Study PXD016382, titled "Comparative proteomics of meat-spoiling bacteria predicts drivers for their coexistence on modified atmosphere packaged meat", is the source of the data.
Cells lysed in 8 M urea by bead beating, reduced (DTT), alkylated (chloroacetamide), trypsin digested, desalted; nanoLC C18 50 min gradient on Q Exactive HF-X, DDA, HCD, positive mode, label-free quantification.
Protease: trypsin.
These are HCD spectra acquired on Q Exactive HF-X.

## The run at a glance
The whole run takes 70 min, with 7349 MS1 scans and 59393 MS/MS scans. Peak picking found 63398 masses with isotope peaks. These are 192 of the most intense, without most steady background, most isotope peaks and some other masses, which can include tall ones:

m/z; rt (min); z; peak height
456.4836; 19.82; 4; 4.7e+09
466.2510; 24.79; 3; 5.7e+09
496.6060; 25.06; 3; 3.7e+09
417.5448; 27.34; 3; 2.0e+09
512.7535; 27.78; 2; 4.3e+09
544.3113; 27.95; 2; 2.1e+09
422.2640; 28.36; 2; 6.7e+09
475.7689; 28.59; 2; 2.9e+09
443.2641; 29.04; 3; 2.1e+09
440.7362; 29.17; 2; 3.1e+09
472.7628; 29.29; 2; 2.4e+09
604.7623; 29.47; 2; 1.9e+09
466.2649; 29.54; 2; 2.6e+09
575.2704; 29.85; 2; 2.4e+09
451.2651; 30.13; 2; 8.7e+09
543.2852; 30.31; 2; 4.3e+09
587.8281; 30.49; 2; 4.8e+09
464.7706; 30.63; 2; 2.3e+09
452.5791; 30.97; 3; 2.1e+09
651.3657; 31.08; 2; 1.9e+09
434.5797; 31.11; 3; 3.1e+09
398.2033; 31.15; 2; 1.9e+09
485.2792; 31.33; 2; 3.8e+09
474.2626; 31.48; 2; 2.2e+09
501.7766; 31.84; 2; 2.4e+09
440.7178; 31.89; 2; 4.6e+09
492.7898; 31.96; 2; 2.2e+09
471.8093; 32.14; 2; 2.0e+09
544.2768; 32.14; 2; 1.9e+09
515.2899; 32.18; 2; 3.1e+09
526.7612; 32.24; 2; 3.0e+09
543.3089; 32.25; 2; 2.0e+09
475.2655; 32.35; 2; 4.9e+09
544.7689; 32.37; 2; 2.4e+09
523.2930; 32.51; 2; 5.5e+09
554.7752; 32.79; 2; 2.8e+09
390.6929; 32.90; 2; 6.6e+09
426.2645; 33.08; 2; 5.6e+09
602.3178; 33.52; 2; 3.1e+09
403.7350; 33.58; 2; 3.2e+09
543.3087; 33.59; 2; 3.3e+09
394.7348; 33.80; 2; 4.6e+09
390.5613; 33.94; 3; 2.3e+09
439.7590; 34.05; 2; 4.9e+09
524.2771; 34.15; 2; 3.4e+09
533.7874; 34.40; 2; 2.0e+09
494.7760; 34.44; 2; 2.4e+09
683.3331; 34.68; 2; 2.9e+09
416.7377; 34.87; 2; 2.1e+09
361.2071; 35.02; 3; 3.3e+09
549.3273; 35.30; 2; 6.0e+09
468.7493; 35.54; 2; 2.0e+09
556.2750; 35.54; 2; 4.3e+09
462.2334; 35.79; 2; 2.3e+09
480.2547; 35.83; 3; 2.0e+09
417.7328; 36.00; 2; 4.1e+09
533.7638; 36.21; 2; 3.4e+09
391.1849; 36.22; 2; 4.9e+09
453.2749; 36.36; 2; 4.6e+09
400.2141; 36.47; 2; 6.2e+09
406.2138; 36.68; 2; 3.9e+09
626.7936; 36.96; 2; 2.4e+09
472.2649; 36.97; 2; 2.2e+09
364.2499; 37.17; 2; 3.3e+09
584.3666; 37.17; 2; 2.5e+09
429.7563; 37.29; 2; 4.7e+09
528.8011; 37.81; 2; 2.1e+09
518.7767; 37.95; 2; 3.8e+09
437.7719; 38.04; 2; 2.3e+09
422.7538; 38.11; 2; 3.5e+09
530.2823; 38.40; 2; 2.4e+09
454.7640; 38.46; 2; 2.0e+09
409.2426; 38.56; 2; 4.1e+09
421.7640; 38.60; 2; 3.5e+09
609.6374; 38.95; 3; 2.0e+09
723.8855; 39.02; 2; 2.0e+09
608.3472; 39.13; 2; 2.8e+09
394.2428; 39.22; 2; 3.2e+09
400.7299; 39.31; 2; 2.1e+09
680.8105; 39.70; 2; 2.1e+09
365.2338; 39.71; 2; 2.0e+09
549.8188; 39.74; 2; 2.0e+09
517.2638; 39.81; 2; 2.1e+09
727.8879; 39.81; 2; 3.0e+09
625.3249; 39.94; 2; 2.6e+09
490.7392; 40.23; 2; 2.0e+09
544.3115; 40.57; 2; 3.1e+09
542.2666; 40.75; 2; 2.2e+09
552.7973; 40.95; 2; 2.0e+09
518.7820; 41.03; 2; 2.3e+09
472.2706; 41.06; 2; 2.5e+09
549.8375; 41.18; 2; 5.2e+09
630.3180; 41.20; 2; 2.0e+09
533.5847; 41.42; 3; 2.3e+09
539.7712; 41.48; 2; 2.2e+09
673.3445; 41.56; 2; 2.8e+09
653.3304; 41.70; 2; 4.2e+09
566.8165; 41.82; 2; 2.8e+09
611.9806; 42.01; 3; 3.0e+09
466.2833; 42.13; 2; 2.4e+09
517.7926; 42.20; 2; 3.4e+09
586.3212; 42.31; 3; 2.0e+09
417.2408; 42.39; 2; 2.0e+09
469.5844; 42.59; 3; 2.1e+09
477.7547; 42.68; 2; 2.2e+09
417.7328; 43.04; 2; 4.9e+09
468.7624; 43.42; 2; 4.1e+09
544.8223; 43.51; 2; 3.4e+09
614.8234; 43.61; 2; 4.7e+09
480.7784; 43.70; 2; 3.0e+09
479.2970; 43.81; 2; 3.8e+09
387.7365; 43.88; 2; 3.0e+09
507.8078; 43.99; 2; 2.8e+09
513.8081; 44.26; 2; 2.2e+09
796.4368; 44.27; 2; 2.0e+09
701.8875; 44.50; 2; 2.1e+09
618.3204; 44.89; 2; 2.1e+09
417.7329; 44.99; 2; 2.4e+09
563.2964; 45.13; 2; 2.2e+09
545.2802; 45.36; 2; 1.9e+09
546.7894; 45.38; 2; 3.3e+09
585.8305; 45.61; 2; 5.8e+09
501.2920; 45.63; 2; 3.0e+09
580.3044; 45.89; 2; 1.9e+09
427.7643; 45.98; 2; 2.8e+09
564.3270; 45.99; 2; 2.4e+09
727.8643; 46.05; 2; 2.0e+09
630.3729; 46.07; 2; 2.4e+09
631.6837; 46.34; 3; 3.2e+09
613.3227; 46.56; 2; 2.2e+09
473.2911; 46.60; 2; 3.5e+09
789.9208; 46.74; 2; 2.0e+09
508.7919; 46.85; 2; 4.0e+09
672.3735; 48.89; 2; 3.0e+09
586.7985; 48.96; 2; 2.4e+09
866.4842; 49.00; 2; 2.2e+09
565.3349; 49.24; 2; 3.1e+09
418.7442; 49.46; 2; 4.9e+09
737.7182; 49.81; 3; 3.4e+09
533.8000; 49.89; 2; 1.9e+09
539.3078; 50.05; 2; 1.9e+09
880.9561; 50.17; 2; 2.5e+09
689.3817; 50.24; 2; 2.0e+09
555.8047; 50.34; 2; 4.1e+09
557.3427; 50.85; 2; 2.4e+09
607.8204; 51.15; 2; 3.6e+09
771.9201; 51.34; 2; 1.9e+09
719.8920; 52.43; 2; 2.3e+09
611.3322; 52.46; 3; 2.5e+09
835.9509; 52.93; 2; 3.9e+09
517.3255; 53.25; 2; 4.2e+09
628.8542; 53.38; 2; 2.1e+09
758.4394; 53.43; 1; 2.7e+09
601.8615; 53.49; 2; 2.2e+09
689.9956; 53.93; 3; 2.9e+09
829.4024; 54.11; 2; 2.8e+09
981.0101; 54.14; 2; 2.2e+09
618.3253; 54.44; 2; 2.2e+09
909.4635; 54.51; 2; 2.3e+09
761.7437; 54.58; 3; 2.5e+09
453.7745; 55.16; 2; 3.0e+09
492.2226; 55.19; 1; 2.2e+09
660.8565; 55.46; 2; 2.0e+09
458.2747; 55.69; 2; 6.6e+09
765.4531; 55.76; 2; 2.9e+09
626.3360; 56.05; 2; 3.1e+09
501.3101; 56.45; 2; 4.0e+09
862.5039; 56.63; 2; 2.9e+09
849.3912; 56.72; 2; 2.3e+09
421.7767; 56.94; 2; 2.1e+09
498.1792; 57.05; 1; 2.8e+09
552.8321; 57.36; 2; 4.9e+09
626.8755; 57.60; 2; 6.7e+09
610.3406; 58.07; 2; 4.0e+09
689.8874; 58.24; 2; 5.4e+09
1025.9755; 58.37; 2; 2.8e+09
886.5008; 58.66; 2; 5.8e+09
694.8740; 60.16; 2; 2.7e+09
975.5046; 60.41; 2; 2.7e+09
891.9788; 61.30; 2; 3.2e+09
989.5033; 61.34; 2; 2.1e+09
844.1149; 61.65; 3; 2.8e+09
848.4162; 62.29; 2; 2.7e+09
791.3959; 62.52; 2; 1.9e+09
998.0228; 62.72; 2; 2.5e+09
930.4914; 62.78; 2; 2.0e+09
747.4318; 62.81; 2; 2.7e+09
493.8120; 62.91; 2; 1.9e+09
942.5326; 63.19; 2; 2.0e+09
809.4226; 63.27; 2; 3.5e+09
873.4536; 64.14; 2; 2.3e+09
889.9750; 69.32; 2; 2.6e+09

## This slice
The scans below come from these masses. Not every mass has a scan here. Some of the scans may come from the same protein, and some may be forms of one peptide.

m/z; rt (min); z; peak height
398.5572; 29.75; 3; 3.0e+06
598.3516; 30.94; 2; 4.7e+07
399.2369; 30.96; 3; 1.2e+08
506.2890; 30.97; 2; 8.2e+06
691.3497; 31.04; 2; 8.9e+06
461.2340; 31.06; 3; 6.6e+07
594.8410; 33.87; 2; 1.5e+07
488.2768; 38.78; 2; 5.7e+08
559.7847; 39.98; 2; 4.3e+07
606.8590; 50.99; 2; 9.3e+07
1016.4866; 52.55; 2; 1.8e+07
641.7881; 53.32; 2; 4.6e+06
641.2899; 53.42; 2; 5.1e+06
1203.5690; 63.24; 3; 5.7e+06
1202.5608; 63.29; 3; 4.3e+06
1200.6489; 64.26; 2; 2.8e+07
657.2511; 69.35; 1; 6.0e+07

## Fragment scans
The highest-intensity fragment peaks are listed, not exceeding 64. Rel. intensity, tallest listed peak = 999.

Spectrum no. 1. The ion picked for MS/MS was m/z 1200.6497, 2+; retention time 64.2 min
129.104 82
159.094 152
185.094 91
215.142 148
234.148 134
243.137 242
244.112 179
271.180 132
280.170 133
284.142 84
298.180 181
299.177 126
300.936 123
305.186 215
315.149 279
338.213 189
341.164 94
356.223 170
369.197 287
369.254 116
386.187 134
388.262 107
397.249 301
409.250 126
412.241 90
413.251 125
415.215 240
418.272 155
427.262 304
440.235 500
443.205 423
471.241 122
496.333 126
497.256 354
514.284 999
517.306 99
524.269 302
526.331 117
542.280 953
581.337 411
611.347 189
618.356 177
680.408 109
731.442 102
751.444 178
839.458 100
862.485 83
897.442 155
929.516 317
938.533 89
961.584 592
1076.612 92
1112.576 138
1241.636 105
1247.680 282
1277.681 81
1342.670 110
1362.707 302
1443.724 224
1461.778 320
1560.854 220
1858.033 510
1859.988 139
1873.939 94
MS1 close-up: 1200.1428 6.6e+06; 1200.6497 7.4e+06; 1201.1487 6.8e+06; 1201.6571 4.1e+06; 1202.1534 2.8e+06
Candidate: GWAAGVPSIVVDGNDPIAVYLASK via the M+1 peak - 99%
Peak labels:
129.104 82 y1-H2O
159.094 152 Imm-W
185.094 91 PS internal
215.142 148 ?
234.148 134 y2
243.137 242 ?
244.112 179 b2
271.180 132 ?
280.170 133 PSI-H2O internal
284.142 84 ?
298.180 181 PSI internal
299.177 126 AAGV internal
300.936 123 ?
305.186 215 y3
315.149 279 b3
338.213 189 ?
341.164 94 ?
356.223 170 ?
369.197 287 ?
369.254 116 ?
386.187 134 b4
388.262 107 ?
397.249 301 VPSI internal
409.250 126 ?
412.241 90 ?
413.251 125 ?
415.215 240 a5
418.272 155 y4
427.262 304 IVVD internal
440.235 500 ?
443.205 423 b5
471.241 122 ?
496.333 126 ?
497.256 354 ?
514.284 999 a6
517.306 99 ?
524.269 302 b6-H2O
526.331 117 ?
542.280 953 b6
581.337 411 y5
611.347 189 PSIVVD internal
618.356 177 ?
680.408 109 y6
731.442 102 ?
751.444 178 y7
839.458 100 b9
862.485 83 ?
897.442 155 ?
929.516 317 y18++
938.533 89 ?
961.584 592 y9
1076.612 92 y10
1112.576 138 ?
1241.636 105 ?
1247.680 282 y12
1277.681 81 ?
1342.670 110 ?
1362.707 302 y13
1443.724 224 ?
1461.778 320 y14
1560.854 220 y15
1858.033 510 y18
1859.988 139 ?
1873.939 94 ?

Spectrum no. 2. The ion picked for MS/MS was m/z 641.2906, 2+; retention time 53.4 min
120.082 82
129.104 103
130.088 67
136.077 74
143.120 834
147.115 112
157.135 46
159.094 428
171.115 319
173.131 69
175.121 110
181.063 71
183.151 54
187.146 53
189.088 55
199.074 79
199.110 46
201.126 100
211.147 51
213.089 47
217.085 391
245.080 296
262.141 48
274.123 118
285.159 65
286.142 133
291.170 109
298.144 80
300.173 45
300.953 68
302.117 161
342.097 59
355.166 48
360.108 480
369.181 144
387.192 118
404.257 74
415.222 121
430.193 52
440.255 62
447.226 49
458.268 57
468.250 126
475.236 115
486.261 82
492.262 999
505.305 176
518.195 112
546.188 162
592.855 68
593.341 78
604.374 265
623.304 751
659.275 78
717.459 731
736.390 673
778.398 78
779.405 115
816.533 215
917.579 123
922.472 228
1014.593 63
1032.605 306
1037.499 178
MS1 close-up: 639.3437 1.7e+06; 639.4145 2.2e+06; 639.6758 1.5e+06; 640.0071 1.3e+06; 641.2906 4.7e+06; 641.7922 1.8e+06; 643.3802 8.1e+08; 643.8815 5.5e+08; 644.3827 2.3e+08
Candidate: DEDWLMPGYR - 99%
Peak labels:
120.082 82 ?
129.104 103 ?
130.088 67 ?
136.077 74 Imm-Y
143.120 834 ?
147.115 112 ?
157.135 46 ?
159.094 428 Imm-W
171.115 319 ?
173.131 69 ?
175.121 110 y1
181.063 71 ?
183.151 54 ?
187.146 53 ?
189.088 55 ?
199.074 79 ?
199.110 46 ?
201.126 100 ?
211.147 51 ?
213.089 47 ?
217.085 391 a2
245.080 296 b2
262.141 48 ?
274.123 118 DW-CO internal
285.159 65 ?
286.142 133 ?
291.170 109 ?
298.144 80 ?
300.173 45 WL internal
300.953 68 ?
302.117 161 DW internal
342.097 59 b3-H2O
355.166 48 ?
360.108 480 b3
369.181 144 ?
387.192 118 ?
404.257 74 ?
415.222 121 ?
430.193 52 ?
440.255 62 ?
447.226 49 ?
458.268 57 ?
468.250 126 ?
475.236 115 y4-NH3
486.261 82 ?
492.262 999 y4
505.305 176 ?
518.195 112 a4
546.188 162 b4
592.855 68 ?
593.341 78 ?
604.374 265 ?
623.304 751 y5
659.275 78 b5
717.459 731 ?
736.390 673 y6
778.398 78 ?
779.405 115 ?
816.533 215 ?
917.579 123 ?
922.472 228 y7
1014.593 63 ?
1032.605 306 ?
1037.499 178 y8

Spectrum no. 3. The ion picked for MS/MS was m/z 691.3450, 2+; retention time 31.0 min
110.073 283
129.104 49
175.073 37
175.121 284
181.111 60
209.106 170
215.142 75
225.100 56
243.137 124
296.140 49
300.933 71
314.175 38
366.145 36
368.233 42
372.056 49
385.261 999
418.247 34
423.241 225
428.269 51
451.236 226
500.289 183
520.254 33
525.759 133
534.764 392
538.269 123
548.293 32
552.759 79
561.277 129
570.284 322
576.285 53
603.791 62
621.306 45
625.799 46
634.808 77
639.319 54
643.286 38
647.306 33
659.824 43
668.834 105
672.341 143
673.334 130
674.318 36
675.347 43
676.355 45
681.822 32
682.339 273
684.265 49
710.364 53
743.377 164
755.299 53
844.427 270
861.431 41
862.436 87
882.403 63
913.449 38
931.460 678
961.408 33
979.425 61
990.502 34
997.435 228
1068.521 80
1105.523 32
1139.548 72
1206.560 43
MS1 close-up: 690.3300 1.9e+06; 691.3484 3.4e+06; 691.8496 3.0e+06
Candidate: LEAHSTAGDDPLR - 99%
Peak labels:
110.073 283 Imm-H
129.104 49 ?
175.073 37 ?
175.121 284 y1
181.111 60 AH-CO internal
209.106 170 AH internal
215.142 75 a2
225.100 56 HS internal
243.137 124 b2
296.140 49 AHS internal
300.933 71 ?
314.175 38 b3
366.145 36 ?
368.233 42 y3-NH3
372.056 49 ?
385.261 999 y3
418.247 34 ?
423.241 225 a4
428.269 51 ?
451.236 226 b4
500.289 183 y4
520.254 33 b5-H2O
525.759 133 y10-H2O++
534.764 392 y10++
538.269 123 b5
548.293 32 ?
552.759 79 ?
561.277 129 y11-H2O++
570.284 322 y11++
576.285 53 ?
603.791 62 ?
621.306 45 b6-H2O
625.799 46 y12-H2O++
634.808 77 y12++
639.319 54 b6
643.286 38 ?
647.306 33 ?
659.824 43 ?
668.834 105 ?
672.341 143 y6
673.334 130 ?
674.318 36 ?
675.347 43 ?
676.355 45 ?
681.822 32 ?
682.339 273 p-H2O++
684.265 49 ?
710.364 53 ?
743.377 164 y7
755.299 53 ?
844.427 270 y8
861.431 41 ?
862.436 87 ?
882.403 63 b9
913.449 38 y9-H2O
931.460 678 y9
961.408 33 ?
979.425 61 b10-H2O
990.502 34 ?
997.435 228 b10
1068.521 80 y10
1105.523 32 ?
1139.548 72 ?
1206.560 43 ?

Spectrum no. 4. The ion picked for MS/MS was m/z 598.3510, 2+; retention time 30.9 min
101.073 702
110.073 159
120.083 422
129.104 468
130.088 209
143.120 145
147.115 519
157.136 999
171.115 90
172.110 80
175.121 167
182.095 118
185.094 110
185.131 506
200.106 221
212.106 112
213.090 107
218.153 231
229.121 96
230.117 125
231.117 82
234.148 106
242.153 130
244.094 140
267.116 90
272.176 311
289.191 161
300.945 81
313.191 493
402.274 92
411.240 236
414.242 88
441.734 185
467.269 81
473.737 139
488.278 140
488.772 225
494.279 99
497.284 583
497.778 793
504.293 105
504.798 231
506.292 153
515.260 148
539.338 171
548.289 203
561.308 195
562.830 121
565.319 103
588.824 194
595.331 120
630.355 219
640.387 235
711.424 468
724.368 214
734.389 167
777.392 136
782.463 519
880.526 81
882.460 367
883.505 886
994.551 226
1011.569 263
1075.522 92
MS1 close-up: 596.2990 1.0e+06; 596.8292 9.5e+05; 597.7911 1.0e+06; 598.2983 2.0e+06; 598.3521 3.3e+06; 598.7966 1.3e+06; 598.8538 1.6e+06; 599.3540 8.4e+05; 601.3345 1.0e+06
Candidate: ALQTAATHLAAK - 99%
Peak labels:
101.073 702 Imm-Q
110.073 159 Imm-H
120.083 422 ?
129.104 468 y1-H2O
130.088 209 y1-NH3
143.120 145 ?
147.115 519 y1
157.136 999 a2
171.115 90 ?
172.110 80 ?
175.121 167 ?
182.095 118 ?
185.094 110 ?
185.131 506 b2
200.106 221 ?
212.106 112 QT-H2O internal
213.090 107 ?
218.153 231 y2
229.121 96 ?
230.117 125 QT internal
231.117 82 ?
234.148 106 ?
242.153 130 LQ internal
244.094 140 ?
267.116 90 ?
272.176 311 ?
289.191 161 y3
300.945 81 ?
313.191 493 b3
402.274 92 y4
411.240 236 ?
414.242 88 b4
441.734 185 ?
467.269 81 b5-H2O
473.737 139 ?
488.278 140 ?
488.772 225 ?
494.279 99 ?
497.284 583 y10-H2O++
497.778 793 y10-NH3++
504.293 105 ?
504.798 231 ?
506.292 153 y10++
515.260 148 ?
539.338 171 y5
548.289 203 ?
561.308 195 ?
562.830 121 y11++
565.319 103 ?
588.824 194 ?
595.331 120 ?
630.355 219 ?
640.387 235 y6
711.424 468 y7
724.368 214 ?
734.389 167 ?
777.392 136 b8-NH3
782.463 519 y8
880.526 81 ?
882.460 367 ?
883.505 886 y9
994.551 226 y10-NH3
1011.569 263 y10
1075.522 92 ?

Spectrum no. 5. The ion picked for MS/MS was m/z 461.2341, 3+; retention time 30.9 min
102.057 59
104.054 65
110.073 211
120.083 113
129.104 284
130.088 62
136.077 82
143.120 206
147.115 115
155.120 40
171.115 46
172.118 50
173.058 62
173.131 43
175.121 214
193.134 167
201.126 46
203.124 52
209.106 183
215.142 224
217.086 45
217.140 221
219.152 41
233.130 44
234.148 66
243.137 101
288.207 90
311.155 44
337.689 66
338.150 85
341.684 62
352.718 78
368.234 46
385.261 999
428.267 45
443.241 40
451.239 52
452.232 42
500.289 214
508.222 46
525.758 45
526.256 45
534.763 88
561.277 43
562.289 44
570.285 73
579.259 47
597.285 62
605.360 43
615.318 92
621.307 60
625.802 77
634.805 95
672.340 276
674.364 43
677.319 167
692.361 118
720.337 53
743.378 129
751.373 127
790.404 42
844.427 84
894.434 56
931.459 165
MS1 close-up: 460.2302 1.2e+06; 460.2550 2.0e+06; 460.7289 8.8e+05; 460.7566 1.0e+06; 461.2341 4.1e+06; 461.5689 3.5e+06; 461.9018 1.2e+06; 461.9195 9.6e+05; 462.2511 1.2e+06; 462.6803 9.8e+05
Same neutral mass as scan 3, in a different charge state and at about the same time. Recurring here: that scan's y4, y6, y7, y8, y9, y10++, y11++ and y12++.
Candidate: LEAHSTAGDDPLR - 99%
Peak labels:
102.057 59 Imm-E
104.054 65 ?
110.073 211 Imm-H
120.083 113 ?
129.104 284 ?
130.088 62 ?
136.077 82 ?
143.120 206 ?
147.115 115 ?
155.120 40 ?
171.115 46 ?
172.118 50 ?
173.058 62 GD internal
173.131 43 ?
175.121 214 y1
193.134 167 y3++
201.126 46 ?
203.124 52 ?
209.106 183 AH internal
215.142 224 a2
217.086 45 ?
217.140 221 ?
219.152 41 ?
233.130 44 ?
234.148 66 ?
243.137 101 b2
288.207 90 y2
311.155 44 b6-H2O++
337.689 66 ?
338.150 85 EAH internal
341.684 62 ?
352.718 78 ?
368.234 46 y3-NH3
385.261 999 y3
428.267 45 ?
443.241 40 ?
451.239 52 b4
452.232 42 ?
500.289 214 y4
508.222 46 ?
525.758 45 y10-H2O++
526.256 45 y10-NH3++
534.763 88 y10++
561.277 43 y11-H2O++
562.289 44 ?
570.285 73 y11++
579.259 47 ?
597.285 62 ?
605.360 43 ?
615.318 92 y5
621.307 60 b6-H2O
625.802 77 y12-H2O++
634.805 95 y12++
672.340 276 y6
674.364 43 ?
677.319 167 ?
692.361 118 ?
720.337 53 ?
743.378 129 y7
751.373 127 ?
790.404 42 ?
844.427 84 y8
894.434 56 ?
931.459 165 y9

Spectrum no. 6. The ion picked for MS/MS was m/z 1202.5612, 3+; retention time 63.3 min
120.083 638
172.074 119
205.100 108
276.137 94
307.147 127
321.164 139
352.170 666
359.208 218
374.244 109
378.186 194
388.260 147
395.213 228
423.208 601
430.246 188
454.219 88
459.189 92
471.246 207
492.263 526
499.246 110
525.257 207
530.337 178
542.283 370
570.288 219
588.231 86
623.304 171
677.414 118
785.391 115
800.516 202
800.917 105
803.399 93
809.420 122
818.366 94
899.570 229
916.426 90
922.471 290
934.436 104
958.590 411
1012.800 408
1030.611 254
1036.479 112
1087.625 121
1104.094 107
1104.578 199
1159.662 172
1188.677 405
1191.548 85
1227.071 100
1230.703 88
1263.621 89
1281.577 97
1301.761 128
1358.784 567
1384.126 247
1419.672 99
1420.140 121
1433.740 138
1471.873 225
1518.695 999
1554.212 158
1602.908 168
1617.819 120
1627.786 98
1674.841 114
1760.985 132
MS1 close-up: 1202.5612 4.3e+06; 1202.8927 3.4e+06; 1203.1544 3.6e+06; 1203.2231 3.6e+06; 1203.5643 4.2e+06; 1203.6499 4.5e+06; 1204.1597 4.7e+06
Compared with scan 2, the neutral mass is about 2324.10 Da heavier. The peaks in common include scan 2's y4, y5 and y7.
Candidate: FGFFAPTAGQEASQMASSYAFKDEDWLMPGYR - 90%
Peak labels:
120.083 638 Imm-F
172.074 119 ?
205.100 108 b2
276.137 94 ?
307.147 127 ?
321.164 139 y2-NH3
352.170 666 b3
359.208 218 ?
374.244 109 ?
378.186 194 y3-NH3
388.260 147 ?
395.213 228 y3
423.208 601 GFFA internal
430.246 188 ?
454.219 88 ?
459.189 92 ?
471.246 207 a4
492.263 526 y4
499.246 110 b4
525.257 207 ?
530.337 178 ?
542.283 370 ?
570.288 219 ?
588.231 86 ?
623.304 171 y5
677.414 118 ?
785.391 115 ?
800.516 202 ?
800.917 105 ?
803.399 93 ?
809.420 122 ?
818.366 94 ?
899.570 229 ?
916.426 90 ?
922.471 290 y7
934.436 104 ?
958.590 411 ?
1012.800 408 ?
1030.611 254 ?
1036.479 112 ?
1087.625 121 ?
1104.094 107 ?
1104.578 199 ?
1159.662 172 ?
1188.677 405 ?
1191.548 85 y20++
1227.071 100 y21++
1230.703 88 ?
1263.621 89 ?
1281.577 97 y10
1301.761 128 ?
1358.784 567 ?
1384.126 247 y24++
1419.672 99 ?
1420.140 121 ?
1433.740 138 ?
1471.873 225 ?
1518.695 999 y27++
1554.212 158 y28++
1602.908 168 ?
1617.819 120 ?
1627.786 98 y13
1674.841 114 ?
1760.985 132 ?

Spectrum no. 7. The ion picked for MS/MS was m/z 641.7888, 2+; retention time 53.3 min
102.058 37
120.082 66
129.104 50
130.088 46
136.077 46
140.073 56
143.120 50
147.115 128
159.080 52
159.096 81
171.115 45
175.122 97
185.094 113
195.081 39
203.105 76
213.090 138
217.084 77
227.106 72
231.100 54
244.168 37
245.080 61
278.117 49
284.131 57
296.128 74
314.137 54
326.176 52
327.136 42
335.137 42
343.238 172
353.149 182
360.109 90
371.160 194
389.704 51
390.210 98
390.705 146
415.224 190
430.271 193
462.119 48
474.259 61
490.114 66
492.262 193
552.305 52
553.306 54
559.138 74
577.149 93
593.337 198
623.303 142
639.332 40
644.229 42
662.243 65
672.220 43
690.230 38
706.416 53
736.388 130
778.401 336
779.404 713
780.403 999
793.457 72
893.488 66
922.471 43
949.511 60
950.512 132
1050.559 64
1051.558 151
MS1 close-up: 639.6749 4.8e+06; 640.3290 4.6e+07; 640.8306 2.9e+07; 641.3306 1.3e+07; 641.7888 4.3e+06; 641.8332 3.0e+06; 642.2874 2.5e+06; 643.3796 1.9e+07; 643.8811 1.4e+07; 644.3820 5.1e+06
Candidate: DEDWLMPGYR via the M+1 peak - 90%
Peak labels:
102.058 37 ?
120.082 66 ?
129.104 50 ?
130.088 46 ?
136.077 46 Imm-Y
140.073 56 ?
143.120 50 ?
147.115 128 ?
159.080 52 ?
159.096 81 Imm-W
171.115 45 ?
175.122 97 y1
185.094 113 ?
195.081 39 ?
203.105 76 ?
213.090 138 ?
217.084 77 a2
227.106 72 ?
231.100 54 ?
244.168 37 ?
245.080 61 b2
278.117 49 ?
284.131 57 ?
296.128 74 ?
314.137 54 ?
326.176 52 ?
327.136 42 ?
335.137 42 ?
343.238 172 ?
353.149 182 ?
360.109 90 b3
371.160 194 ?
389.704 51 ?
390.210 98 ?
390.705 146 ?
415.224 190 ?
430.271 193 ?
462.119 48 ?
474.259 61 ?
490.114 66 ?
492.262 193 y4
552.305 52 ?
553.306 54 ?
559.138 74 ?
577.149 93 ?
593.337 198 ?
623.303 142 y5
639.332 40 ?
644.229 42 ?
662.243 65 ?
672.220 43 ?
690.230 38 ?
706.416 53 ?
736.388 130 y6
778.401 336 ?
779.404 713 ?
780.403 999 ?
793.457 72 ?
893.488 66 ?
922.471 43 y7
949.511 60 ?
950.512 132 ?
1050.559 64 ?
1051.558 151 ?

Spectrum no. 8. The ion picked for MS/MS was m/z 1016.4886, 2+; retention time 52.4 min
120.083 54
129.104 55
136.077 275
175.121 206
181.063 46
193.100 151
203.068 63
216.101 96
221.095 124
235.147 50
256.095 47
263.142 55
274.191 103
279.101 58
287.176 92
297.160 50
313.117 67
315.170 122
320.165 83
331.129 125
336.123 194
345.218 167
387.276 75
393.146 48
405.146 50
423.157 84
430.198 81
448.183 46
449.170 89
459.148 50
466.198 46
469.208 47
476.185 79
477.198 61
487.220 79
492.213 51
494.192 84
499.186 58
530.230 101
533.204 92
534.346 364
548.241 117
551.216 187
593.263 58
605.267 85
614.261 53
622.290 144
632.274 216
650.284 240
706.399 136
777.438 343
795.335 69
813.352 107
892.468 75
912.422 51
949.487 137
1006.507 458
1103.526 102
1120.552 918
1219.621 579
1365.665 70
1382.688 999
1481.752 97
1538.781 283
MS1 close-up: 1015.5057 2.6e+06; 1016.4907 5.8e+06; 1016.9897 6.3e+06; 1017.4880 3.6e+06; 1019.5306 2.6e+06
Candidate: GYDSAGVYVNGGDAGDFLVR - 99%
Peak labels:
120.083 54 Imm-F
129.104 55 ?
136.077 275 Imm-Y
175.121 206 y1
181.063 46 ?
193.100 151 a2
203.068 63 DS internal
216.101 96 SAG internal
221.095 124 b2
235.147 50 VY-CO internal
256.095 47 ?
263.142 55 VY internal
274.191 103 y2
279.101 58 YD internal
287.176 92 ?
297.160 50 ?
313.117 67 ?
315.170 122 SAGV internal
320.165 83 GVY internal
331.129 125 DSAG internal
336.123 194 b3
345.218 167 ?
387.276 75 y3
393.146 48 ?
405.146 50 b4-H2O
423.157 84 b4
430.198 81 ?
448.183 46 ?
449.170 89 ?
459.148 50 ?
466.198 46 a5
469.208 47 ?
476.185 79 b5-H2O
477.198 61 ?
487.220 79 ?
492.213 51 ?
494.192 84 b5
499.186 58 ?
530.230 101 ?
533.204 92 b6-H2O
534.346 364 y4
548.241 117 ?
551.216 187 b6
593.263 58 ?
605.267 85 ?
614.261 53 ?
622.290 144 a7
632.274 216 b7-H2O
650.284 240 b7
706.399 136 y6
777.438 343 y7
795.335 69 b8-H2O
813.352 107 b8
892.468 75 y8
912.422 51 b9
949.487 137 y9
1006.507 458 y10
1103.526 102 y11-NH3
1120.552 918 y11
1219.621 579 y12
1365.665 70 y13-NH3
1382.688 999 y13
1481.752 97 y14
1538.781 283 y15

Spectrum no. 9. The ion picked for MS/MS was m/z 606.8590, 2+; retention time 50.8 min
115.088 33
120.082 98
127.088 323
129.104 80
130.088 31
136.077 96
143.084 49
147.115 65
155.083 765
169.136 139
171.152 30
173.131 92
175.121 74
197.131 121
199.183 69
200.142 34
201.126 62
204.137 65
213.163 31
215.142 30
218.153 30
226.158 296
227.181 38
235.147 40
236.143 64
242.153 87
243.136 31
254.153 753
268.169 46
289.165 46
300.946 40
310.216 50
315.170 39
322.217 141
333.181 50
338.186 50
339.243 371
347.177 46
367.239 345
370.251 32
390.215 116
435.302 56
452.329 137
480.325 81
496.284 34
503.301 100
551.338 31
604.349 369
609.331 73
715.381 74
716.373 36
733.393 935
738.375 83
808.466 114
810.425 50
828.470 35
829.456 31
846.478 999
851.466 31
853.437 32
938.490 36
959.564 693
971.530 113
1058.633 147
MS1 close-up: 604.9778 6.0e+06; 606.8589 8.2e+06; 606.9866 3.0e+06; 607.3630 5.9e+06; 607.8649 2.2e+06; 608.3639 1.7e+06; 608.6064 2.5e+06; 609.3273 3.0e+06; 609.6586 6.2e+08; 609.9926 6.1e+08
Candidate: GPVLIETLTNR - 99%
Peak labels:
115.088 33 ?
120.082 98 ?
127.088 323 a2
129.104 80 ?
130.088 31 ?
136.077 96 ?
143.084 49 ?
147.115 65 ?
155.083 765 b2
169.136 139 PV-CO internal
171.152 30 ?
173.131 92 ?
175.121 74 y1
197.131 121 PV internal
199.183 69 ?
200.142 34 ?
201.126 62 ?
204.137 65 ?
213.163 31 VL internal
215.142 30 TL internal
218.153 30 ?
226.158 296 a3
227.181 38 ?
235.147 40 ?
236.143 64 b3-H2O
242.153 87 ?
243.136 31 IE internal
254.153 753 b3
268.169 46 ?
289.165 46 y2
300.946 40 ?
310.216 50 PVL internal
315.170 39 ?
322.217 141 ?
333.181 50 ?
338.186 50 ?
339.243 371 a4
347.177 46 ?
367.239 345 b4
370.251 32 ?
390.215 116 y3
435.302 56 ?
452.329 137 a5
480.325 81 b5
496.284 34 ?
503.301 100 y4
551.338 31 ?
604.349 369 y5
609.331 73 ?
715.381 74 y6-H2O
716.373 36 y6-NH3
733.393 935 y6
738.375 83 ?
808.466 114 ?
810.425 50 ?
828.470 35 y7-H2O
829.456 31 y7-NH3
846.478 999 y7
851.466 31 ?
853.437 32 ?
938.490 36 ?
959.564 693 y8
971.530 113 ?
1058.633 147 y9
Another precursor seems to contribute: LSHISTGGGASLEYLEGK, 3+, precursor 606.99. Ions: y1 (147.115), b2 (201.126), y2 (204.137), y3 (333.181), b3 (338.186), y5 (609.331), y6 (738.375), b9 (810.425), y7 (851.466), y8 (938.490)

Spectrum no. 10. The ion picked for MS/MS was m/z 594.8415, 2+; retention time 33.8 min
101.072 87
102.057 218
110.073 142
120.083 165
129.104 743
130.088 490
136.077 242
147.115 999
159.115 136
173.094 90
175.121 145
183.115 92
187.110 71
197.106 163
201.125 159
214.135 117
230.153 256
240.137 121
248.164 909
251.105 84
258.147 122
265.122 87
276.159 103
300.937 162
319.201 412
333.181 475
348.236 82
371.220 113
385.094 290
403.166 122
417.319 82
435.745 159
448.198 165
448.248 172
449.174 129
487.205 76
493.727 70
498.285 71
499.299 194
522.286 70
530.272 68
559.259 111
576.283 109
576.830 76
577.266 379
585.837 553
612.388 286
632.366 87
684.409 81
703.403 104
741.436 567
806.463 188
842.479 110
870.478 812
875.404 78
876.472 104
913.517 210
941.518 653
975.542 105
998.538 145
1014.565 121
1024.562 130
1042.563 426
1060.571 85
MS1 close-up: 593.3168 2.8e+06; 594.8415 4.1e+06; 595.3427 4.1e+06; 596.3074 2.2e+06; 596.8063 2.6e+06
Candidate: GRVSVLEEATK - 99%
Peak labels:
101.072 87 ?
102.057 218 Imm-E
110.073 142 ?
120.083 165 ?
129.104 743 y1-H2O
130.088 490 y1-NH3
136.077 242 ?
147.115 999 y1
159.115 136 VS-CO internal
173.094 90 AT internal
175.121 145 ?
183.115 92 ?
187.110 71 VS internal
197.106 163 b2-NH3
201.125 159 ?
214.135 117 b2
230.153 256 y2-H2O
240.137 121 ?
248.164 909 y2
251.105 84 ?
258.147 122 ?
265.122 87 ?
276.159 103 ?
300.937 162 ?
319.201 412 y3
333.181 475 ?
348.236 82 ?
371.220 113 b7++
385.094 290 ?
403.166 122 ?
417.319 82 ?
435.745 159 b8++
448.198 165 ?
448.248 172 y4
449.174 129 ?
487.205 76 ?
493.727 70 ?
498.285 71 ?
499.299 194 b5
522.286 70 ?
530.272 68 ?
559.259 111 ?
576.283 109 ?
576.830 76 ?
577.266 379 ?
585.837 553 p-H2O++
612.388 286 b6
632.366 87 ?
684.409 81 ?
703.403 104 ?
741.436 567 b7
806.463 188 ?
842.479 110 a8
870.478 812 b8
875.404 78 ?
876.472 104 y8
913.517 210 a9
941.518 653 b9
975.542 105 y9
998.538 145 ?
1014.565 121 a10
1024.562 130 b10-H2O
1042.563 426 b10
1060.571 85 ?

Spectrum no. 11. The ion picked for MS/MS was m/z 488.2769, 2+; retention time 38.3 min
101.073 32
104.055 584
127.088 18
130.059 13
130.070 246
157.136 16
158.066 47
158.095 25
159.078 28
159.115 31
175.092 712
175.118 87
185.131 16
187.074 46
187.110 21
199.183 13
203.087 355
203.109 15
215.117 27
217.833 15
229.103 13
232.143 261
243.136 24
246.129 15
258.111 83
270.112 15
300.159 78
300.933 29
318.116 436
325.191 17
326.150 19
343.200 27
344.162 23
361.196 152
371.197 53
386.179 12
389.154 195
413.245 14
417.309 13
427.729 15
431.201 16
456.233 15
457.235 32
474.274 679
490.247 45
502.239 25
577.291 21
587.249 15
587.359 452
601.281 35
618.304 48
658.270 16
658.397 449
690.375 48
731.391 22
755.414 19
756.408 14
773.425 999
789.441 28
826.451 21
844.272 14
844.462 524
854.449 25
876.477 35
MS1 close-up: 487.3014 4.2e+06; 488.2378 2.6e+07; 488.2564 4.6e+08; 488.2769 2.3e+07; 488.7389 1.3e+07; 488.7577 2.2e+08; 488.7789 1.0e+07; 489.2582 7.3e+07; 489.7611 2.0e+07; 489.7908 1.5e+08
Candidate: VSVLEEATK - 90%
Peak labels:
101.073 32 ?
104.055 584 ?
127.088 18 ?
130.059 13 ?
130.070 246 ?
157.136 16 ?
158.066 47 ?
158.095 25 ?
159.078 28 ?
159.115 31 a2
175.092 712 ?
175.118 87 ?
185.131 16 ?
187.074 46 ?
187.110 21 b2
199.183 13 ?
203.087 355 ?
203.109 15 ?
215.117 27 ?
217.833 15 ?
229.103 13 ?
232.143 261 ?
243.136 24 ?
246.129 15 ?
258.111 83 ?
270.112 15 ?
300.159 78 ?
300.933 29 ?
318.116 436 ?
325.191 17 ?
326.150 19 ?
343.200 27 ?
344.162 23 ?
361.196 152 ?
371.197 53 ?
386.179 12 ?
389.154 195 ?
413.245 14 ?
417.309 13 ?
427.729 15 ?
431.201 16 ?
456.233 15 ?
457.235 32 ?
474.274 679 ?
490.247 45 ?
502.239 25 ?
577.291 21 y5
587.249 15 ?
587.359 452 ?
601.281 35 ?
618.304 48 ?
658.270 16 ?
658.397 449 ?
690.375 48 y6
731.391 22 ?
755.414 19 ?
756.408 14 ?
773.425 999 ?
789.441 28 y7
826.451 21 ?
844.272 14 ?
844.462 524 ?
854.449 25 ?
876.477 35 y8
Another precursor seems to contribute: MADAIIEGR, 2+, precursor 488.26. Ions: b2 (203.087), y2 (232.143), b3 (318.116), b4 (389.154), y4 (474.274), b5 (502.239), y5 (587.359), y6 (658.397), y7 (773.425), y8 (844.462)

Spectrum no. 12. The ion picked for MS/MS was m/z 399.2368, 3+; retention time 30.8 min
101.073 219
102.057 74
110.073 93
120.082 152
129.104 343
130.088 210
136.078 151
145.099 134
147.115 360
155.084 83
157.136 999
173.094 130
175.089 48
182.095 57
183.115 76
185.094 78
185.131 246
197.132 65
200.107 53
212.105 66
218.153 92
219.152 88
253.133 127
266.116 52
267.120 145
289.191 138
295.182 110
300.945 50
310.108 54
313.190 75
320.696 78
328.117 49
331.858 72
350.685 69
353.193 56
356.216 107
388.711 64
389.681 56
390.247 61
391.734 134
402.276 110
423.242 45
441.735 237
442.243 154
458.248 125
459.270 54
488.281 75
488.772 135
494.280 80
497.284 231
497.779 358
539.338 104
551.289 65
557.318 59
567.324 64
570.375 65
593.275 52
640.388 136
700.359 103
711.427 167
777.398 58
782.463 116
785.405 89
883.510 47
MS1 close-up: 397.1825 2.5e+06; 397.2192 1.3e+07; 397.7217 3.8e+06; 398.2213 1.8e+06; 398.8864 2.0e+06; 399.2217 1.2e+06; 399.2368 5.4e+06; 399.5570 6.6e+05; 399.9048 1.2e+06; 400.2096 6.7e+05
The same neutral mass as scan 4, at another charge and at about the same time. Shared peaks include that scan's y2, y3, y4, y5, y6, y7, y8 and y9.
Candidate: ALQTAATHLAAK - 99%
Peak labels:
101.073 219 Imm-Q
102.057 74 ?
110.073 93 Imm-H
120.082 152 ?
129.104 343 y1-H2O
130.088 210 y1-NH3
136.078 151 ?
145.099 134 y3++
147.115 360 y1
155.084 83 TA-H2O internal
157.136 999 a2
173.094 130 TA internal
175.089 48 ?
182.095 57 ?
183.115 76 ?
185.094 78 ?
185.131 246 b2
197.132 65 ?
200.107 53 ?
212.105 66 ?
218.153 92 y2
219.152 88 ?
253.133 127 ?
266.116 52 ?
267.120 145 ?
289.191 138 y3
295.182 110 b3-H2O
300.945 50 ?
310.108 54 ?
313.190 75 b3
320.696 78 y6++
328.117 49 ?
331.858 72 ?
350.685 69 ?
353.193 56 ?
356.216 107 y7++
388.711 64 b8-H2O++
389.681 56 ?
390.247 61 ?
391.734 134 y8++
402.276 110 y4
423.242 45 ATHL internal
441.735 237 ?
442.243 154 ?
458.248 125 ?
459.270 54 ?
488.281 75 ?
488.772 135 ?
494.280 80 ?
497.284 231 y10-H2O++
497.779 358 y10-NH3++
539.338 104 y5
551.289 65 ?
557.318 59 ?
567.324 64 ?
570.375 65 ?
593.275 52 ?
640.388 136 y6
700.359 103 ?
711.427 167 y7
777.398 58 b8-NH3
782.463 116 y8
785.405 89 ?
883.510 47 y9

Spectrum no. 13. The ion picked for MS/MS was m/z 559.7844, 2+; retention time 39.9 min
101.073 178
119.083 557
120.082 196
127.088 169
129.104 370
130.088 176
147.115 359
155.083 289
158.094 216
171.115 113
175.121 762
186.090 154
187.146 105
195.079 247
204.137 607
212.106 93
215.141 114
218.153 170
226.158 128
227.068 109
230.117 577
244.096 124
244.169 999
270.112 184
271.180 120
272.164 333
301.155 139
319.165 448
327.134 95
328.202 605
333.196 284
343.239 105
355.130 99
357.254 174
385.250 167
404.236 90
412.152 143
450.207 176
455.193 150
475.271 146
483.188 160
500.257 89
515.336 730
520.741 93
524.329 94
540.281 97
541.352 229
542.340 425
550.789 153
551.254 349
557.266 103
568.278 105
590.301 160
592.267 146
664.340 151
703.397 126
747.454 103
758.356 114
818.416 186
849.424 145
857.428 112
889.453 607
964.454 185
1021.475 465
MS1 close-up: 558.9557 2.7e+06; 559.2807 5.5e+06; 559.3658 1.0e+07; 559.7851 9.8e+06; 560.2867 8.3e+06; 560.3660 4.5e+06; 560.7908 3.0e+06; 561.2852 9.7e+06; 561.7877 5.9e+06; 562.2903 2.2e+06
Candidate: TQADIDAAWK - 99%
Peak labels:
101.073 178 Imm-Q
119.083 557 ?
120.082 196 ?
127.088 169 ?
129.104 370 y1-H2O
130.088 176 y1-NH3
147.115 359 y1
155.083 289 ?
158.094 216 ?
171.115 113 ?
175.121 762 ?
186.090 154 ?
187.146 105 ?
195.079 247 ?
204.137 607 ?
212.106 93 b2-H2O
215.141 114 ?
218.153 170 ?
226.158 128 ?
227.068 109 ?
230.117 577 b2
244.096 124 ?
244.169 999 ?
270.112 184 ?
271.180 120 ?
272.164 333 ?
301.155 139 b3
319.165 448 ?
327.134 95 ?
328.202 605 ?
333.196 284 y2
343.239 105 ?
355.130 99 ?
357.254 174 ?
385.250 167 ?
404.236 90 y3
412.152 143 ?
450.207 176 ?
455.193 150 ?
475.271 146 y4
483.188 160 ?
500.257 89 y9-H2O++
515.336 730 ?
520.741 93 ?
524.329 94 ?
540.281 97 ?
541.352 229 ?
542.340 425 ?
550.789 153 ?
551.254 349 ?
557.266 103 ?
568.278 105 ?
590.301 160 y5
592.267 146 ?
664.340 151 ?
703.397 126 ?
747.454 103 ?
758.356 114 ?
818.416 186 y7
849.424 145 ?
857.428 112 ?
889.453 607 y8
964.454 185 ?
1021.475 465 ?

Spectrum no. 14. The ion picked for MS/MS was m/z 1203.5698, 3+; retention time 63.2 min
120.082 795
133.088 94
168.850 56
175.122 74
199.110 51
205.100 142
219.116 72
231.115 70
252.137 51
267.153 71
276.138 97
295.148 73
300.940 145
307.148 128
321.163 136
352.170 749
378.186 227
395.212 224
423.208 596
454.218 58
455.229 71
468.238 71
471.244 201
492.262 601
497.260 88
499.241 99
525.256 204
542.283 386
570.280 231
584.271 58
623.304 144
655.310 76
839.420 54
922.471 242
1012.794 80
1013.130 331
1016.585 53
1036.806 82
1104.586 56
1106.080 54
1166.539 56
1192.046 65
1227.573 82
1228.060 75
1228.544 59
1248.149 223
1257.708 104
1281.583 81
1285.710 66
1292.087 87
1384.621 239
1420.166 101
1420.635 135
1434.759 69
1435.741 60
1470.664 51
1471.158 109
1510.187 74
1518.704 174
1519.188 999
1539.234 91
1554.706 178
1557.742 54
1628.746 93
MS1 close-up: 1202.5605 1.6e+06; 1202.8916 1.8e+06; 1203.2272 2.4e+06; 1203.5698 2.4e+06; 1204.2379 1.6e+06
Candidate: FGFFAPTAGQEASQM[Oxidation]ASSYAFKNDDWLMPGYR via the M+2 peak - 85%; else another sequence or form - 15%
Peak labels:
120.082 795 Imm-F
133.088 94 ?
168.850 56 ?
175.122 74 y1
199.110 51 PT internal
205.100 142 b2
219.116 72 FA internal
231.115 70 ?
252.137 51 ?
267.153 71 FF-CO internal
276.138 97 ?
295.148 73 FF internal
300.940 145 ?
307.148 128 ?
321.163 136 y2-NH3
352.170 749 b3
378.186 227 y3-NH3
395.212 224 y3
423.208 596 GFFA internal
454.218 58 ?
455.229 71 PTAGQ internal
468.238 71 ?
471.244 201 a4
492.262 601 y4
497.260 88 ?
499.241 99 b4
525.256 204 ?
542.283 386 a5
570.280 231 b5
584.271 58 PTAGQE internal
623.304 144 y5
655.310 76 ?
839.420 54 b8
922.471 242 y7
1012.794 80 ?
1013.130 331 ?
1016.585 53 ?
1036.806 82 ?
1104.586 56 ?
1106.080 54 ?
1166.539 56 ?
1192.046 65 y20++
1227.573 82 y21++
1228.060 75 b23++
1228.544 59 ?
1248.149 223 ?
1257.708 104 ?
1281.583 81 ?
1285.710 66 ?
1292.087 87 y22++
1384.621 239 y24++
1420.166 101 ?
1420.635 135 ?
1434.759 69 ?
1435.741 60 ?
1470.664 51 y26++
1471.158 109 y26++ isotope
1510.187 74 y27-H2O++
1518.704 174 ?
1519.188 999 y27++
1539.234 91 ?
1554.706 178 y28++
1557.742 54 ?
1628.746 93 ?

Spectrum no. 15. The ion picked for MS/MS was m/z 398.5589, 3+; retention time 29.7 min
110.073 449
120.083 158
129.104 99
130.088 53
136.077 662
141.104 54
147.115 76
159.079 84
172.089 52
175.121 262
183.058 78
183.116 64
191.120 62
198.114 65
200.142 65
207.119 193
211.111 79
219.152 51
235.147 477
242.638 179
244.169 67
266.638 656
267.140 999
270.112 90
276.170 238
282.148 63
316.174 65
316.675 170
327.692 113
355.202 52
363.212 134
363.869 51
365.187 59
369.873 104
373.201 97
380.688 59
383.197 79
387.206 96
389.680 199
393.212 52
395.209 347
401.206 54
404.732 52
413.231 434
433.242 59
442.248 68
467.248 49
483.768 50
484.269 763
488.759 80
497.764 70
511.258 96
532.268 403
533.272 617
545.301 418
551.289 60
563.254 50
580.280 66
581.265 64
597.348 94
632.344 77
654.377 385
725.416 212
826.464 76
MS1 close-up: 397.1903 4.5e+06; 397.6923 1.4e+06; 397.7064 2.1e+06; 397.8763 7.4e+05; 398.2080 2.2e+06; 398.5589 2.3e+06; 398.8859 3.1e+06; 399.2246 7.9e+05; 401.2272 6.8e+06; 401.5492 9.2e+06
Candidate: NITGT[Dehydrated]AGIAHTR - 45%; else NIT[Dehydrated]GTAGIAHTR - 45%
Same sequence; the site is what is uncertain.
Peak labels, assuming the first:
110.073 449 Imm-H
120.083 158 ?
129.104 99 ?
130.088 53 ?
136.077 662 ?
141.104 54 ?
147.115 76 ?
159.079 84 ?
172.089 52 ?
175.121 262 y1
183.058 78 ?
183.116 64 ?
191.120 62 ?
198.114 65 y3-H2O++
200.142 65 a2
207.119 193 y3++
211.111 79 b2-NH3
219.152 51 ?
235.147 477 ?
242.638 179 y4++
244.169 67 ?
266.638 656 ?
267.140 999 ?
270.112 90 ?
276.170 238 y2
282.148 63 ?
316.174 65 ?
316.675 170 ?
327.692 113 y6++
355.202 52 ITGT[Dehydrated] internal
363.212 134 y7++
363.869 51 ?
365.187 59 ?
369.873 104 ?
373.201 97 ?
380.688 59 ?
383.197 79 ?
387.206 96 ?
389.680 199 ?
393.212 52 ?
395.209 347 ?
401.206 54 ?
404.732 52 y8++
413.231 434 y3
433.242 59 y9++
442.248 68 ?
467.248 49 ?
483.768 50 y10++
484.269 763 y4
488.759 80 ?
497.764 70 ?
511.258 96 ?
532.268 403 ?
533.272 617 ?
545.301 418 ?
551.289 60 ?
563.254 50 ?
580.280 66 b7-NH3
581.265 64 ?
597.348 94 ?
632.344 77 ?
654.377 385 y6
725.416 212 y7
826.464 76 ?

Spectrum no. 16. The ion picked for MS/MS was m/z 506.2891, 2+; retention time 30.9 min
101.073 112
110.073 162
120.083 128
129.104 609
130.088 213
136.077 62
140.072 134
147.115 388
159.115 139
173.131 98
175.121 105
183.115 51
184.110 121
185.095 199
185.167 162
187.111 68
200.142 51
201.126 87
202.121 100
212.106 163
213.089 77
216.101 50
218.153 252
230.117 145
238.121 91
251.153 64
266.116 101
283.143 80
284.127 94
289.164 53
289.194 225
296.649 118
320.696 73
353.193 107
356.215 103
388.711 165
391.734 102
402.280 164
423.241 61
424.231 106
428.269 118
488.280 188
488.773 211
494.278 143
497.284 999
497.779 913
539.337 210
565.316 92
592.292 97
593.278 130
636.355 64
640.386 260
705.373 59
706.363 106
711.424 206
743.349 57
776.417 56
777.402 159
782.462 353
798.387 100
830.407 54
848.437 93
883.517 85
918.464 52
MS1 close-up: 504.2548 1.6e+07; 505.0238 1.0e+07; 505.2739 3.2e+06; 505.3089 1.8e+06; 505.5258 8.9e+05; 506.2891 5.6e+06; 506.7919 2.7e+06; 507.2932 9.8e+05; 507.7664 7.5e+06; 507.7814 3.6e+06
Compared with scan 4, the neutral mass is about 184.12 Da lighter. The two peak together, so the shorter may have broken off the longer in the ion source. Shared peaks include that scan's y2, y3, y4, y5, y6, y7, y8 and y9. Shifted by that mass: that scan's b4 to 230.117 (b2 here).
Candidate: QTAATHLAAK - 99%
Peak labels:
101.073 112 a1
110.073 162 Imm-H
120.083 128 ?
129.104 609 y1-H2O
130.088 213 y1-NH3
136.077 62 ?
140.072 134 ?
147.115 388 y1
159.115 139 ?
173.131 98 ?
175.121 105 ?
183.115 51 ?
184.110 121 ?
185.095 199 ?
185.167 162 ?
187.111 68 ?
200.142 51 y2-H2O
201.126 87 y2-NH3
202.121 100 a2
212.106 163 b2-H2O
213.089 77 b2-NH3
216.101 50 ?
218.153 252 y2
230.117 145 b2
238.121 91 ?
251.153 64 HL internal
266.116 101 ?
283.143 80 b3-H2O
284.127 94 b3-NH3
289.164 53 ?
289.194 225 y3
296.649 118 b6-H2O++
320.696 73 y6++
353.193 107 b7-H2O++
356.215 103 y7++
388.711 165 b8-H2O++
391.734 102 y8++
402.280 164 y4
423.241 61 ATHL internal
424.231 106 b9-H2O++
428.269 118 ?
488.280 188 ?
488.773 211 ?
494.278 143 ?
497.284 999 p-H2O++
497.779 913 p-NH3++
539.337 210 y5
565.316 92 ?
592.292 97 b6-H2O
593.278 130 b6-NH3
636.355 64 ?
640.386 260 y6
705.373 59 b7-H2O
706.363 106 b7-NH3
711.424 206 y7
743.349 57 ?
776.417 56 b8-H2O
777.402 159 b8-NH3
782.462 353 y8
798.387 100 ?
830.407 54 ?
848.437 93 b9-NH3
883.517 85 y9
918.464 52 ?

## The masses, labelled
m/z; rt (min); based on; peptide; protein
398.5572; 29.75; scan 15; NITGT[Dehydrated]AGIAHTR (site uncertain); Glutamine--fructose-6-phosphate aminotransferase [isomerizing] (A0ABM9UYD8)
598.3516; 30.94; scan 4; ALQTAATHLAAK; 2-oxoisovalerate dehydrogenase subunit alpha (A0A9Q3SWJ1)
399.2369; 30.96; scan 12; ALQTAATHLAAK; 2-oxoisovalerate dehydrogenase subunit alpha (A0A9Q3SWJ1)
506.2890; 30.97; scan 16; QTAATHLAAK; 2-oxoisovalerate dehydrogenase subunit alpha (A0A9Q3SWJ1)
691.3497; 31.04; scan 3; LEAHSTAGDDPLR; 2-oxoisovalerate dehydrogenase subunit alpha (A0A9Q3SWJ1)
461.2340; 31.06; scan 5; LEAHSTAGDDPLR; 2-oxoisovalerate dehydrogenase subunit alpha (A0A9Q3SWJ1)
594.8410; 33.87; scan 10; GRVSVLEEATK; Glutamine--fructose-6-phosphate aminotransferase [isomerizing] (A0ABM9UYD8)
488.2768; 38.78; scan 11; VSVLEEATK; Glutamine--fructose-6-phosphate aminotransferase [isomerizing] (A0ABM9UYD8)
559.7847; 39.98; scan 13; TQADIDAAWK; 2-oxoisovalerate dehydrogenase subunit alpha (A0A9Q3SWJ1)
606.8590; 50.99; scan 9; GPVLIETLTNR; 2-oxoisovalerate dehydrogenase subunit alpha (A0A9Q3SWJ1)
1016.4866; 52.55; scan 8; GYDSAGVYVNGGDAGDFLVR; Glutamine--fructose-6-phosphate aminotransferase [isomerizing] (A0ABM9UYD8)
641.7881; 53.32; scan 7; DEDWLMPGYR via the M+1 peak; 2-oxoisovalerate dehydrogenase subunit alpha (A0A9Q3SWJ1)
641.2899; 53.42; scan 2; DEDWLMPGYR; 2-oxoisovalerate dehydrogenase subunit alpha (A0A9Q3SWJ1)
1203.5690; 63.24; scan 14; FGFFAPTAGQEASQM[Oxidation]ASSYAFKNDDWLMPGYR via the M+2 peak; a variant or close relative of 2-oxoisovalerate dehydrogenase subunit alpha (A0A9Q3SWJ1)
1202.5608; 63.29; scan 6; FGFFAPTAGQEASQMASSYAFKDEDWLMPGYR; 2-oxoisovalerate dehydrogenase subunit alpha (A0A9Q3SWJ1)
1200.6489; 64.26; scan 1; GWAAGVPSIVVDGNDPIAVYLASK via the M+1 peak; 2-oxoisovalerate dehydrogenase subunit alpha (A0A9Q3SWJ1)
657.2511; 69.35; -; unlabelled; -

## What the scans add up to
- Scans 1, 2, 3, 4, 5, 6, 7, 9, 12, 13, 14 and 16: 9 peptides of 2-oxoisovalerate dehydrogenase subunit alpha (C122C_2002, A0A9Q3SWJ1) or of its close relatives.
- Scans 8, 10, 11 and 15: 4 peptides of Glutamine--fructose-6-phosphate aminotransferase [isomerizing] (C122C_1809, A0ABM9UYD8). These scans cover residues 28-47, 50-60 and 63-74 of its 601 residues.